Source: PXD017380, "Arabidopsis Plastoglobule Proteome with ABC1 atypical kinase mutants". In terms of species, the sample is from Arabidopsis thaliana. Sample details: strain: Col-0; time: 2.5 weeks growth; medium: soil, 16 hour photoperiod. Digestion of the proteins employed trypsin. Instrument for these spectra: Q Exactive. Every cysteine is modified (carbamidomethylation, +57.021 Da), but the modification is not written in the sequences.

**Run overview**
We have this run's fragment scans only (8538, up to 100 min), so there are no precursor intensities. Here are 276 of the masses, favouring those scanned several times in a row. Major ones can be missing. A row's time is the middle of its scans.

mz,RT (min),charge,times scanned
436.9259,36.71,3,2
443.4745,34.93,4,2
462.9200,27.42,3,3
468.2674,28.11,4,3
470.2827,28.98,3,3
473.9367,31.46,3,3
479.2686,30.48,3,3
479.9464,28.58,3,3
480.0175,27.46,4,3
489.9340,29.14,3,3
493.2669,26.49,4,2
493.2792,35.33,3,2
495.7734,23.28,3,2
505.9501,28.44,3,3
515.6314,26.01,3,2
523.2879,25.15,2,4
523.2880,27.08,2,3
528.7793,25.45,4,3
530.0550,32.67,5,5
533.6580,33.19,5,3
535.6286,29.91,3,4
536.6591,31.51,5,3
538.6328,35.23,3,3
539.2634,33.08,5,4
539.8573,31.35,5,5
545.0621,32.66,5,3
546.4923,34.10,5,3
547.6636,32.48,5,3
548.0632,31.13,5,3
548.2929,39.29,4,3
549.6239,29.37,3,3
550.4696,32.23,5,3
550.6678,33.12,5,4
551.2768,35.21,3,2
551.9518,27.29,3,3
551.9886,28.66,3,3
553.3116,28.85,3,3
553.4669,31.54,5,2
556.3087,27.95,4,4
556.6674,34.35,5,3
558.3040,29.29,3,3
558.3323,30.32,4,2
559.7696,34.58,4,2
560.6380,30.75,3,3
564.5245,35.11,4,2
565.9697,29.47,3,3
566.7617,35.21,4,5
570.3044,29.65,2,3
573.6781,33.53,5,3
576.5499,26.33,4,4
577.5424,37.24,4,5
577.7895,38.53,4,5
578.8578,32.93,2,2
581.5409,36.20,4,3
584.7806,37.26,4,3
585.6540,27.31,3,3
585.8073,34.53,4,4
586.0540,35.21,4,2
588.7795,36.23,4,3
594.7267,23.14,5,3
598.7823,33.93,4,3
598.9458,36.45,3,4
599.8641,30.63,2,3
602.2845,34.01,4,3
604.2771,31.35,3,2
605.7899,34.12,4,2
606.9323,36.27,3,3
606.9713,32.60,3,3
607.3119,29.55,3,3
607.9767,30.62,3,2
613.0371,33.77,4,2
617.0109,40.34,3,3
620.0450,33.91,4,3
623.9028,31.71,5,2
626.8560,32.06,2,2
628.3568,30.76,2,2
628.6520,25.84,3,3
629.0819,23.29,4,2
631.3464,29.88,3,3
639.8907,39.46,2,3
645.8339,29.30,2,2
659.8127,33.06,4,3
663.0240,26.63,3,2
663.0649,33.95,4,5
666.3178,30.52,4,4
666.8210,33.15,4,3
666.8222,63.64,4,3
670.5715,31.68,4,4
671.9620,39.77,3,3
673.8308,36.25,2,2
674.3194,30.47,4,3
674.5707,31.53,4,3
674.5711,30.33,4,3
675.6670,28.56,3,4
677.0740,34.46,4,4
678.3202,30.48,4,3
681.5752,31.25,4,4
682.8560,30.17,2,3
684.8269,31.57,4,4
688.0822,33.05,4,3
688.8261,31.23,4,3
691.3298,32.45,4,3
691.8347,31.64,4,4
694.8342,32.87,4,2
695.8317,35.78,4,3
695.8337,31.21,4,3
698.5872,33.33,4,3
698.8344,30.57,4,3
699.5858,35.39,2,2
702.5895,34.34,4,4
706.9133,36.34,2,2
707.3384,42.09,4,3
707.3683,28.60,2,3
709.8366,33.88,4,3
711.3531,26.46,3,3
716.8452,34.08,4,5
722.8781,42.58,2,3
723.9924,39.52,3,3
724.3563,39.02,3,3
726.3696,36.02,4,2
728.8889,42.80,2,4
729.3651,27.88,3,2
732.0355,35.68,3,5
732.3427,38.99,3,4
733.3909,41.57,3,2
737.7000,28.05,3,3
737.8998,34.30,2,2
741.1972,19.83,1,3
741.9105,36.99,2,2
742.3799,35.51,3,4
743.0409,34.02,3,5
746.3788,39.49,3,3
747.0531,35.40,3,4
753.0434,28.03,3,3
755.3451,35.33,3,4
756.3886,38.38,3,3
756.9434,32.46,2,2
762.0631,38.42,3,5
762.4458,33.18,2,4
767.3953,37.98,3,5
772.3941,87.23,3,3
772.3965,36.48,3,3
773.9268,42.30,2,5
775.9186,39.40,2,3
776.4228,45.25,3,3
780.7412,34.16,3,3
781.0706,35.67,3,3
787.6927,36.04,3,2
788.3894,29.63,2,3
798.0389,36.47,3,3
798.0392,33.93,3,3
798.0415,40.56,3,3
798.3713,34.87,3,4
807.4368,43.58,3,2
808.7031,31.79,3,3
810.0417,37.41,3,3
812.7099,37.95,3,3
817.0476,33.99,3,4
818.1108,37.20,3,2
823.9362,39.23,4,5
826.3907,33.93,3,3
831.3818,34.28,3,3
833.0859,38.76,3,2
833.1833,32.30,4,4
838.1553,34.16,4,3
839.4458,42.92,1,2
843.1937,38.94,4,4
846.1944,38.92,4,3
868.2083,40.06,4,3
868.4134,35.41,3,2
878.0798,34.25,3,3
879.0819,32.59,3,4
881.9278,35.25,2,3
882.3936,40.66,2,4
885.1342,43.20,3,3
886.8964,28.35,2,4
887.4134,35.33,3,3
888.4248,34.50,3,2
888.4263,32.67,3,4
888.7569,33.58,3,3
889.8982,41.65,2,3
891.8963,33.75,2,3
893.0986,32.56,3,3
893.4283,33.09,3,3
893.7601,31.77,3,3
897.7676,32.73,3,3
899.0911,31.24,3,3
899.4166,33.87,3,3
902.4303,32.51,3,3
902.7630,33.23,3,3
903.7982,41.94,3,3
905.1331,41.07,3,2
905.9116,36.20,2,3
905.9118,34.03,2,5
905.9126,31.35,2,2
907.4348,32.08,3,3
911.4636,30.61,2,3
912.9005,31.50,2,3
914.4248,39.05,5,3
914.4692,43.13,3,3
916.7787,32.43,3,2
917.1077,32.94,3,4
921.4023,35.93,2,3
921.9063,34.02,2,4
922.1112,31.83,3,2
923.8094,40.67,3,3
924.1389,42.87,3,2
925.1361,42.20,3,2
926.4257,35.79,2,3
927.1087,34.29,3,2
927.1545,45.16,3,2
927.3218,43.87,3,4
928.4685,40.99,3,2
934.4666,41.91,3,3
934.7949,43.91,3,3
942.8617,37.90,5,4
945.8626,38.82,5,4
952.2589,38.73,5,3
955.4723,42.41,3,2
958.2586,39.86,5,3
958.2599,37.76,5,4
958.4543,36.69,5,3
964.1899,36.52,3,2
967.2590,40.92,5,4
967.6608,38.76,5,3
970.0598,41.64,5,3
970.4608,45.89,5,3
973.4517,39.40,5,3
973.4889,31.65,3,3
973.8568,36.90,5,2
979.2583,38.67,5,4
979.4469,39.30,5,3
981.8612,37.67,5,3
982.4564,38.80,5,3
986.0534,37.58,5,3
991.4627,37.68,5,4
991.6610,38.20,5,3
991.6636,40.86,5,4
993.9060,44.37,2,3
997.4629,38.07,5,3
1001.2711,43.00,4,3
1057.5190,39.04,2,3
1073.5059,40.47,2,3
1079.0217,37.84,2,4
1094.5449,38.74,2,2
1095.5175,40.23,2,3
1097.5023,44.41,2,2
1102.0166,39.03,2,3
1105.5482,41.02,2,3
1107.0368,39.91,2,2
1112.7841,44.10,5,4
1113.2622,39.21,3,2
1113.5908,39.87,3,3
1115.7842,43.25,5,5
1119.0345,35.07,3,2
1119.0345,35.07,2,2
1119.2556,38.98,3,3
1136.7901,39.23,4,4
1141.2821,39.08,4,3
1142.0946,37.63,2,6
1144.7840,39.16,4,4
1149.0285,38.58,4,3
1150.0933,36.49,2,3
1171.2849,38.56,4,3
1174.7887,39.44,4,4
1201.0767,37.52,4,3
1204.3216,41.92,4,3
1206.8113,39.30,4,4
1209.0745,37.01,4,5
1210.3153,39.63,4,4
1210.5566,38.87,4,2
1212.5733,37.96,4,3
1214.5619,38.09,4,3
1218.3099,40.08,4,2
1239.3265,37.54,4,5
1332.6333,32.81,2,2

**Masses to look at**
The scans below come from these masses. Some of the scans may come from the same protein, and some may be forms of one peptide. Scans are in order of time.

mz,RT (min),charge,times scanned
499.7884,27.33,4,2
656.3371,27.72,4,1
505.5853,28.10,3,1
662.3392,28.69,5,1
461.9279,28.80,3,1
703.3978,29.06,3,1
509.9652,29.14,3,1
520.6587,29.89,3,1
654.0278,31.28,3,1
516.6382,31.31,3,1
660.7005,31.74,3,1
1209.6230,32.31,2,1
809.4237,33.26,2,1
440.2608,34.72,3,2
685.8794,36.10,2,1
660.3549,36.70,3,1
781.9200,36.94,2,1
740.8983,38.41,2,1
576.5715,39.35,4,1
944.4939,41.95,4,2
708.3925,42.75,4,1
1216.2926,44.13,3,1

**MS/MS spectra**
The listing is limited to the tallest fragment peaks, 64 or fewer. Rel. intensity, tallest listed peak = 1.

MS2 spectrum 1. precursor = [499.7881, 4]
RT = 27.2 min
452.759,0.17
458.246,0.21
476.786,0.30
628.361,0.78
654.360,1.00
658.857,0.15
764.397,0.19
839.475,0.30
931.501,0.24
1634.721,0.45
Peptide call: IGPDTKVYGIIGKPVSHSK
Est. probability: 90%
Matched peaks: y4 458.246, y9++ 476.786, y18+++ 628.361, y6 654.360, y8 839.475, b9 931.501

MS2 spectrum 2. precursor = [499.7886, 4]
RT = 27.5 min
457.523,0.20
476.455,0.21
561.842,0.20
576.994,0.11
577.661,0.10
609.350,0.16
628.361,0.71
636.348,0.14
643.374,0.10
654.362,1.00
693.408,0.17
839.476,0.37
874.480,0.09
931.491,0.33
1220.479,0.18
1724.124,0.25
Same precursor as scan 1 and at about the same time. Shared peaks include that scan's b9, y6, y8 and y18+++.
Peptide call: IGPDTKVYGIIGKPVSHSK
Est. probability: 90%
Matched peaks: y11++ 561.842, y16+++ 576.994, y17+++ 609.350, y18+++ 628.361, y6-H2O 636.348, y12++ 643.374, y6 654.362, b7-H2O 693.408, y8 839.476, b8 874.480, b9 931.491

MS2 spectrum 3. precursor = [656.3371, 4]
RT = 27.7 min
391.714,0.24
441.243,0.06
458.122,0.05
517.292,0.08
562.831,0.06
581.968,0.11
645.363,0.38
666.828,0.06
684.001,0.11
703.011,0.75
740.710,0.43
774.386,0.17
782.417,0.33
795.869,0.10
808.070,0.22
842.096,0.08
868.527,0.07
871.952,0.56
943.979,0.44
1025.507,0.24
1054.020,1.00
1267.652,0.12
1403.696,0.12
Peptide call: VTTTIGYGSPNKANSYSVHGAALGEK
Est. probability: 99%
Matched peaks: y8++ 391.714, y9++ 441.243, y5 517.292, y7 645.363, y13++ 666.828, y20+++ 684.001, y21+++ 703.011, y22+++ 740.710, y23+++ 774.386, y8 782.417, y24+++ 808.070, y17++ 871.952, y19++ 943.979, y20++ 1025.507, y21++ 1054.020, y14 1403.696

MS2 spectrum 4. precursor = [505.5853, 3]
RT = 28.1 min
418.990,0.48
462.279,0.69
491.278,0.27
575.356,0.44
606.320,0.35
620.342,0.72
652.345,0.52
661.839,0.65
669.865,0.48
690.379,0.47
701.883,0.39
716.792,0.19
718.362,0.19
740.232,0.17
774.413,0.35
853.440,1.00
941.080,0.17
Peptide call: SSETEKYDLSSIR
Est. probability: 90%
Matched peaks: y4 462.279, y8++ 491.278, y5 575.356, y10++ 606.320, y11-H2O++ 661.839, y6 690.379, y7 853.440

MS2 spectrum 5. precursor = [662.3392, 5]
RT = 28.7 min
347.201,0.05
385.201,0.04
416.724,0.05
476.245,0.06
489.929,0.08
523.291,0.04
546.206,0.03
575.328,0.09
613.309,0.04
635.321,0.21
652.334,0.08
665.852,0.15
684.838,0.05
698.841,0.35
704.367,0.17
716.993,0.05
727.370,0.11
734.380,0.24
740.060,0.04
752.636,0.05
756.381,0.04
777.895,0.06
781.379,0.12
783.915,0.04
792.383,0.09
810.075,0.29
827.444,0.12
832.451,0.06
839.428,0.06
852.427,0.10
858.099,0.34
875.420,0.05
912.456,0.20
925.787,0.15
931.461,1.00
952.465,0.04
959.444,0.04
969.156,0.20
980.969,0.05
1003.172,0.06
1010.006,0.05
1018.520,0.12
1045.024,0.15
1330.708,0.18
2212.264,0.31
Relative to scan 3, the neutral mass is about 685.34 Da heavier. Shifted by that mass, divided by the ion's charge: scan 3's y7 to 1330.708 (y13 here), y8++ to 734.380 (y14++ here), y9++ to 783.915 (y15++ here), y20+++ to 912.456 (y26+++ here), y21+++ to 931.461 (y27+++ here).
Peptide call: VTTTIGYGSPNKANSYSVHGAALGEKEVEATR
Est. probability: 99%
Matched peaks: y3 347.201, b4-H2O 385.201, y7++ 416.724, y4 476.245, y14+++ 489.929, y18+++ 635.321, y13++ 665.852, y6 704.367, y14++ 734.380, y15++ 783.915, y23+++ 810.075, y16++ 827.444, y7 832.451, y25+++ 858.099, y26+++ 912.456, y27+++ 931.461, y18++ 952.465, y28+++ 969.156, b19-NH3++ 980.969, y9 1018.520, y20++ 1045.024, y13 1330.708

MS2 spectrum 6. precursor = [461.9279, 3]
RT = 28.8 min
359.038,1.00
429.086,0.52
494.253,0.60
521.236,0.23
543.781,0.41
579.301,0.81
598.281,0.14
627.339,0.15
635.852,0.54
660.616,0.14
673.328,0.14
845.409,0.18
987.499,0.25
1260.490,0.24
Peptide call: ILAVGEKWENPK
Est. probability: 90%
Matched peaks: y8++ 494.253, y9++ 543.781, y10++ 579.301, y11-NH3++ 627.339, y11++ 635.852, y5 673.328, y8 987.499

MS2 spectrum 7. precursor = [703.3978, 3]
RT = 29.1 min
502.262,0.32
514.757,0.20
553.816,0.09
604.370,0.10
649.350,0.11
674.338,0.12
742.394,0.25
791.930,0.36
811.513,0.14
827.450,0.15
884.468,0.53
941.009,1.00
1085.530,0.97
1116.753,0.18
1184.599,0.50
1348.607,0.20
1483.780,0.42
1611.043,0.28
Peptide call: KVINAVSVIVGPKEGDTPER
Est. probability: 99%
Matched peaks: y4 502.262, y9++ 514.757, y12++ 649.350, y14++ 742.394, y15++ 791.930, b8 811.513, y16++ 827.450, y17++ 884.468, y18++ 941.009, y10 1085.530, y11 1184.599, y14 1483.780

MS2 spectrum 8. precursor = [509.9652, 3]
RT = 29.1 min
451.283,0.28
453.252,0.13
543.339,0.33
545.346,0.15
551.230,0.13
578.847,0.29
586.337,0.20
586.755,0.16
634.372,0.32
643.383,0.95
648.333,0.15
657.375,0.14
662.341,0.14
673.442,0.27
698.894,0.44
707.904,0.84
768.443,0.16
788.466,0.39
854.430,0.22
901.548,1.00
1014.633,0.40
Peptide call: IEEAAILDKELKR
Est. probability: 99%
Matched peaks: y7++ 451.283, y9++ 543.339, y4 545.346, y10++ 578.847, y11-H2O++ 634.372, y11++ 643.383, y5 673.442, y12-H2O++ 698.894, y12++ 707.904, y6 788.466, y7 901.548, y8 1014.633

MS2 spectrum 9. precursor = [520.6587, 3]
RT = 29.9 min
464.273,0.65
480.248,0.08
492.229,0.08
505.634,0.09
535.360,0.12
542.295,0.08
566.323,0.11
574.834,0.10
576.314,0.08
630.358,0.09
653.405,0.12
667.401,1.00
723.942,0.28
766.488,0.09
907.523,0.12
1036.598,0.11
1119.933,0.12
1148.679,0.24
Peptide call: LIGKLQDGTVFLKK
Est. probability: 90%
Matched peaks: y4 535.360, y10-NH3++ 566.323, y10++ 574.834, y12++ 667.401, y13++ 723.942, y8 907.523, y10 1148.679

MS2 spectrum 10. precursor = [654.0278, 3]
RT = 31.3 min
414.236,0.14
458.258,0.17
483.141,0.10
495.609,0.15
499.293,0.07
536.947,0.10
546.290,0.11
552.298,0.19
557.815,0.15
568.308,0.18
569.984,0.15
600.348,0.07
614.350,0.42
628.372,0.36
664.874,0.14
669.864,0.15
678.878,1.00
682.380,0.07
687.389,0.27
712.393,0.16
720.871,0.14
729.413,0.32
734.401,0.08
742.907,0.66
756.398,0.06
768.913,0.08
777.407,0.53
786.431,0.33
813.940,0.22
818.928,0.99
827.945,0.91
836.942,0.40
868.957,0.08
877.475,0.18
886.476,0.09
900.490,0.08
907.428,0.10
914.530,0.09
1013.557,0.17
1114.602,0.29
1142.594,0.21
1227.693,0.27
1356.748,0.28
Peptide call: TLKDGITGKEALEQSTVAV
Est. probability: 99%
Matched peaks: internal LKDG 414.236, b4 458.258, b11++ 557.815, b12++ 614.350, b6 628.372, b13-H2O++ 669.864, b13++ 678.878, b7-NH3 712.393, b7 729.413, b14-NH3++ 734.401, b14++ 742.907, b15-H2O++ 777.407, b8 786.431, b16-H2O++ 827.945, b16++ 836.942, b17-H2O++ 877.475, b17++ 886.476, b9 914.530, b11 1114.602, b12 1227.693, b13 1356.748

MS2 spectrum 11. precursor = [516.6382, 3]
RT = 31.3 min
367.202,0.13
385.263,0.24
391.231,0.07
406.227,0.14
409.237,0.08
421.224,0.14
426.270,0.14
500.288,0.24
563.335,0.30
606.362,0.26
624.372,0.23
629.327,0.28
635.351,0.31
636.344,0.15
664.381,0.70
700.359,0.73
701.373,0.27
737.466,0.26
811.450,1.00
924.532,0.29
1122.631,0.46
Peptide call: KSPLPTLFTYRPK
Est. probability: 90%
Matched peaks: y6++ 406.227, b4 426.270, y4 563.335, b6-H2O 606.362, b6 624.372, y5 664.381, b7 737.466, y6 811.450, y7 924.532, y9 1122.631

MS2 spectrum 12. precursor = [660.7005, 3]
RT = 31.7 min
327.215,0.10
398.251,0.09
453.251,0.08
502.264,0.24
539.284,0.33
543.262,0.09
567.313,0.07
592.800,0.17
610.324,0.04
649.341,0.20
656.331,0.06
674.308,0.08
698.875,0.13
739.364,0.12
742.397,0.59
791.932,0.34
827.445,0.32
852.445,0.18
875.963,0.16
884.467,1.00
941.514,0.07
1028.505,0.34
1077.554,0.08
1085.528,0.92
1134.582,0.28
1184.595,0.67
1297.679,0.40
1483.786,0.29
Compared with scan 7, this peptide measures about 128.09 Da lighter. Recurring here: that scan's y10, y11, y12++, y14, y14++, y15++, y16++ and y17++.
Peptide call: VINAVSVIVGPKEGDTPER
Est. probability: 99%
Matched peaks: y4 502.264, y10++ 543.262, b6-NH3 567.313, y11++ 592.800, y12++ 649.341, y6 674.308, y13++ 698.875, y14++ 742.397, y15++ 791.932, y16++ 827.445, y17-NH3++ 875.963, y17++ 884.467, y9 1028.505, y10 1085.528, y11 1184.595, y12 1297.679, y14 1483.786

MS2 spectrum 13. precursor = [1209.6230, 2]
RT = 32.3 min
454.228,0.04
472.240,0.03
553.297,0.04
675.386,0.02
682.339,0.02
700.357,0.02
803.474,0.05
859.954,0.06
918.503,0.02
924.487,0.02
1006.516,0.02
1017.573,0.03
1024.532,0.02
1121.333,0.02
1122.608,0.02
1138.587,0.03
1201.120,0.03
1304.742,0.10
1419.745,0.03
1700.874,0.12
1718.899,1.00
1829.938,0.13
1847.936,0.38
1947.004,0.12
Peptide call: AAVETVEPTTDSSIVDKSVNSIR
Est. probability: 99%
Matched peaks: b5-H2O 454.228, b5 472.240, b6-H2O 553.297, y6 675.386, b7-H2O 682.339, b7 700.357, y7 803.474, y16++ 859.954, y8 918.503, y17++ 924.487, y9 1017.573, y19++ 1024.532, y21++ 1138.587, precursor-NH3++ 1201.120, y13 1419.745, y16-H2O 1700.874, y16 1718.899, y17-H2O 1829.938, y17 1847.936, y18 1947.004

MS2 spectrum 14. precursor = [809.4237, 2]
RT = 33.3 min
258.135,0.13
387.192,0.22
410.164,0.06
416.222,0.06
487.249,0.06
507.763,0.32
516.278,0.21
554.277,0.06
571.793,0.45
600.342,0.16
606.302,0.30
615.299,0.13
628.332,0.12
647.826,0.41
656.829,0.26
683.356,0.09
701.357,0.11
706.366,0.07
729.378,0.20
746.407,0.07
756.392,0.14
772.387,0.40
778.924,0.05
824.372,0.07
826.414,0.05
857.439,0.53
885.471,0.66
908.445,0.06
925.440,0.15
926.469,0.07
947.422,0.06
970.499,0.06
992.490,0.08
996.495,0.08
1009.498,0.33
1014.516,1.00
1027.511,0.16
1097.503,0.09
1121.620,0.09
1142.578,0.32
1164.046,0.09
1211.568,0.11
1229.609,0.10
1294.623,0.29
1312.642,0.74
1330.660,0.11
Relative to scan 10, this peptide measures about 342.23 Da lighter. Shifted by that mass, divided by the ion's charge: scan 10's b7 to 387.192 (b4 here), b11 to 772.387 (b8 here), b12 to 885.471 (b9 here), b13 to 1014.516 (b10 here), b13++ to 507.763 (b10++ here).
Peptide call: DGITGKEALEQSTVAV
Est. probability: 99%
Matched peaks: b4 387.192, b10++ 507.763, b11++ 571.793, b12-H2O++ 606.302, b12++ 615.299, b13-H2O++ 656.829, b7 701.357, b14-H2O++ 706.366, b8 772.387, b9 885.471, b10-H2O 996.495, b10 1014.516, b11 1142.578, b12 1229.609, b13-H2O 1312.642, b13 1330.660

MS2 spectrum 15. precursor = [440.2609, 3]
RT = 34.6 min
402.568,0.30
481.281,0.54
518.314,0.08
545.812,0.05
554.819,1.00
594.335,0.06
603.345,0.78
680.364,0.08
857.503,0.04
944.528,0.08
Peptide call: LPFSSLRPVFR
Est. probability: 90%
Matched peaks: y8++ 481.281, y4 518.314, y9-H2O++ 545.812, y9++ 554.819, y10-H2O++ 594.335, y10++ 603.345, y7-NH3 857.503, y8-NH3 944.528

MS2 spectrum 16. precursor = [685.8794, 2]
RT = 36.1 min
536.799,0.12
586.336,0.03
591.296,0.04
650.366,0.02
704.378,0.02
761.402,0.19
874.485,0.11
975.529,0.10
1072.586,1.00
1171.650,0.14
Peptide call: AQVPTIGLVMGER
Est. probability: 99%
Matched peaks: y10++ 536.799, y11++ 586.336, y5 591.296, y12++ 650.366, y6 704.378, y7 761.402, y8 874.485, y9 975.529, y10 1072.586, y11 1171.650

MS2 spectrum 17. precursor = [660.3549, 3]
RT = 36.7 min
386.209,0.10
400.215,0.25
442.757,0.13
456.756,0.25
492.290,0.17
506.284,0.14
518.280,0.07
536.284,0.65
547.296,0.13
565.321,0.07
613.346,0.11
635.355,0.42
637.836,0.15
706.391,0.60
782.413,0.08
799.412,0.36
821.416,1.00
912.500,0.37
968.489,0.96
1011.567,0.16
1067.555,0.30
Peptide call: DALKHYALVFDAVYTPR
Est. probability: 90%
Matched peaks: b7++ 400.215, b8++ 456.756, b9++ 506.284, y4-H2O 518.280, y4 536.284, b5-H2O 547.296, y5 635.355, y6 706.391, b7 799.412, y7 821.416, b8 912.500, y8 968.489, b9 1011.567, y9 1067.555

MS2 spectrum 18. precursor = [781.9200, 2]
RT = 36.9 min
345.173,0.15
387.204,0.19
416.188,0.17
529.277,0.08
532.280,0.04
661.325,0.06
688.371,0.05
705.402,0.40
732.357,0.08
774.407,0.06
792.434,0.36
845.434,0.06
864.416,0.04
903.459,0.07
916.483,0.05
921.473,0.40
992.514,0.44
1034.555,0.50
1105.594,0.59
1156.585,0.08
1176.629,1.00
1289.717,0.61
Peptide call: ICIAALESPYALNK
Est. probability: 99%
Matched peaks: b3 387.204, b5 529.277, y6-NH3 688.371, y6 705.402, y7 792.434, y8-H2O 903.459, y8 921.473, y9 1034.555, y10 1105.594, y11 1176.629, y12 1289.717

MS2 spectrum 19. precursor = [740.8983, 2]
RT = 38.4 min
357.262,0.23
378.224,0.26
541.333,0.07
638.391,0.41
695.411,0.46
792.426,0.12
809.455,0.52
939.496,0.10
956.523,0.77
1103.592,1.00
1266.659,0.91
Peptide call: TLYFFNGPPSPLK
Est. probability: 99%
Matched peaks: y5 541.333, y6 638.391, y7 695.411, y8-NH3 792.426, y8 809.455, y9-NH3 939.496, y9 956.523, y10 1103.592, y11 1266.659

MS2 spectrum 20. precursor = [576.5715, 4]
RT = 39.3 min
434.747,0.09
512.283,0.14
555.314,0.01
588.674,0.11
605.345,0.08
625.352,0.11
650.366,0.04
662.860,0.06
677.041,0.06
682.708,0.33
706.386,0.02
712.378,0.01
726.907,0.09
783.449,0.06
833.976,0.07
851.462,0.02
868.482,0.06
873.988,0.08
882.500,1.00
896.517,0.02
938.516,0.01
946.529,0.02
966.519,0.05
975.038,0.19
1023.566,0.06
Peptide call: VSAPGQPTIKDLLDLYNFRR
Est. probability: 99%
Matched peaks: y6++ 434.747, y17++++ 512.283, internal PTIKD 555.314, y14+++ 588.674, y9++ 605.345, y16+++ 650.366, y10++ 662.860, y17+++ 682.708, y18+++ 706.386, y11++ 726.907, y12++ 783.449, y13++ 833.976, b9 851.462, y6 868.482, y14-NH3++ 873.988, y14++ 882.500, y15++ 946.529, y16-NH3++ 966.519, y16++ 975.038, y17++ 1023.566

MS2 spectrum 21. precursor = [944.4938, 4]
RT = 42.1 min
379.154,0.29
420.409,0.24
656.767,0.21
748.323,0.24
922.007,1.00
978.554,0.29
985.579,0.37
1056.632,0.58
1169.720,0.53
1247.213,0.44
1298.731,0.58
Peptide call: GGYTISDDSSGNKPDVILIGTGSELEIAAQAAEVLRK
Est. probability: 60%
Matched peaks: b4 379.154, y18++ 922.007, y19++ 978.554, y9 985.579, y10 1056.632, y11 1169.720, y24++ 1247.213, y12 1298.731

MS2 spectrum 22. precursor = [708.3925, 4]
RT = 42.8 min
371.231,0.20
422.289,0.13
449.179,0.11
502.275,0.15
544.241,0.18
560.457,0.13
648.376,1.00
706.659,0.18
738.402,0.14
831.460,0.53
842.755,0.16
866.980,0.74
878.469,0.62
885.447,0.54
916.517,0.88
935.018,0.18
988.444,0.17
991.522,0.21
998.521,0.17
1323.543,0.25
Peptide call: M(ox)LGPEIDLIVADITKENTLVPEKFK isolated at M+1
Est. probability: 90%
Matched peaks: b5 544.241, y5 648.376, y14++ 831.460, y15++ 866.980, b8 885.447, y16++ 916.517, b9 998.521

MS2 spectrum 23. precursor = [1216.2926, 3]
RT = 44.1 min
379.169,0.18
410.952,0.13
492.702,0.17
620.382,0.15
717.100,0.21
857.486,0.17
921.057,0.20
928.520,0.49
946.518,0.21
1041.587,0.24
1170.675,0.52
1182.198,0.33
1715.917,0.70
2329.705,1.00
Peptide call: GGYTISDDSSGNKPDVILIGTGSELEIAAQAAEVLR
Est. probability: 60%
Matched peaks: b4 379.169, y8 857.486, y9 928.520, y10 1041.587

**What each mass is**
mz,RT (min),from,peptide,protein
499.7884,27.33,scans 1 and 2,IGPDTKVYGIIGKPVSHSK,EMB3004
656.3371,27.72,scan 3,VTTTIGYGSPNKANSYSVHGAALGEK,TKL-1 (or a close relative)
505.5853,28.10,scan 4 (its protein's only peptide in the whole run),SSETEKYDLSSIR,4CL1 (rests on one peptide)
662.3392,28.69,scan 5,VTTTIGYGSPNKANSYSVHGAALGEKEVEATR,TKL-1 (or a close relative)
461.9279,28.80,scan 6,ILAVGEKWENPK,FKBP62
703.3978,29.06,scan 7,KVINAVSVIVGPKEGDTPER,F28A21.220
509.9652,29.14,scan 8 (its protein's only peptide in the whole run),IEEAAILDKELKR,MIC60 (rests on one peptide)
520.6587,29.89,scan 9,LIGKLQDGTVFLKK,FKBP62
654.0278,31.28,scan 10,TLKDGITGKEALEQSTVAV,F28A21.220
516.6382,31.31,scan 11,KSPLPTLFTYRPK,EMB3004
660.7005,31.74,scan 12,VINAVSVIVGPKEGDTPER,F28A21.220
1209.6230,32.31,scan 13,AAVETVEPTTDSSIVDKSVNSIR,TKL-1
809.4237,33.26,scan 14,DGITGKEALEQSTVAV,F28A21.220
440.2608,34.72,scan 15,LPFSSLRPVFR,F28A21.220
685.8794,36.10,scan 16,AQVPTIGLVMGER,EMB3004
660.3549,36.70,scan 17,DALKHYALVFDAVYTPR,EMB3004
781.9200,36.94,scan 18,ICIAALESPYALNK,F28A21.220
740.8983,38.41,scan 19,TLYFFNGPPSPLK,F28A21.220
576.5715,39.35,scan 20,VSAPGQPTIKDLLDLYNFRR,EMB3004
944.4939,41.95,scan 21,GGYTISDDSSGNKPDVILIGTGSELEIAAQAAEVLRK (uncertain),"TKL-1, if the peptide is right"
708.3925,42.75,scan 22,M(ox)LGPEIDLIVADITKENTLVPEKFK isolated at M+1,F28A21.220
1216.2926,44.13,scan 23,GGYTISDDSSGNKPDVILIGTGSELEIAAQAAEVLR (uncertain),"TKL-1, if the peptide is right"

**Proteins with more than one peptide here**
- Scans 1, 2, 11, 16, 17 and 20: 5 peptides of Bifunctional 3-dehydroquinate dehydratase/shikimate dehydrogenase, chloroplastic (EMB3004, Q9SQT8). These scans cover residues 145-157, 262-274, 299-337 and 537-553 of its 603 residues.
- Scans 3, 5 and 13: 3 peptides of Transketolase-1, chloroplastic (TKL-1, Q8RWV0). These scans cover residues 67-89 and 322-353 of its 741 residues. 2 of the peptides could also come from a close relative. Scans 21 and 23 may belong here too.
- Scans 6 and 9: 2 peptides of Peptidyl-prolyl cis-trans isomerase FKBP62 (FKBP62, Q38931). These scans cover residues 160-171 and 297-310 of its 551 residues.
- Scans 7, 10, 12, 14, 15, 18, 19 and 22: 8 peptides of Uncharacterized protein AT4g18810 (F28A21.220, Q9SN34). These scans cover residues 86-98, 162-186, 190-209, 366-376, 524-537 and 603-621 of its 621 residues.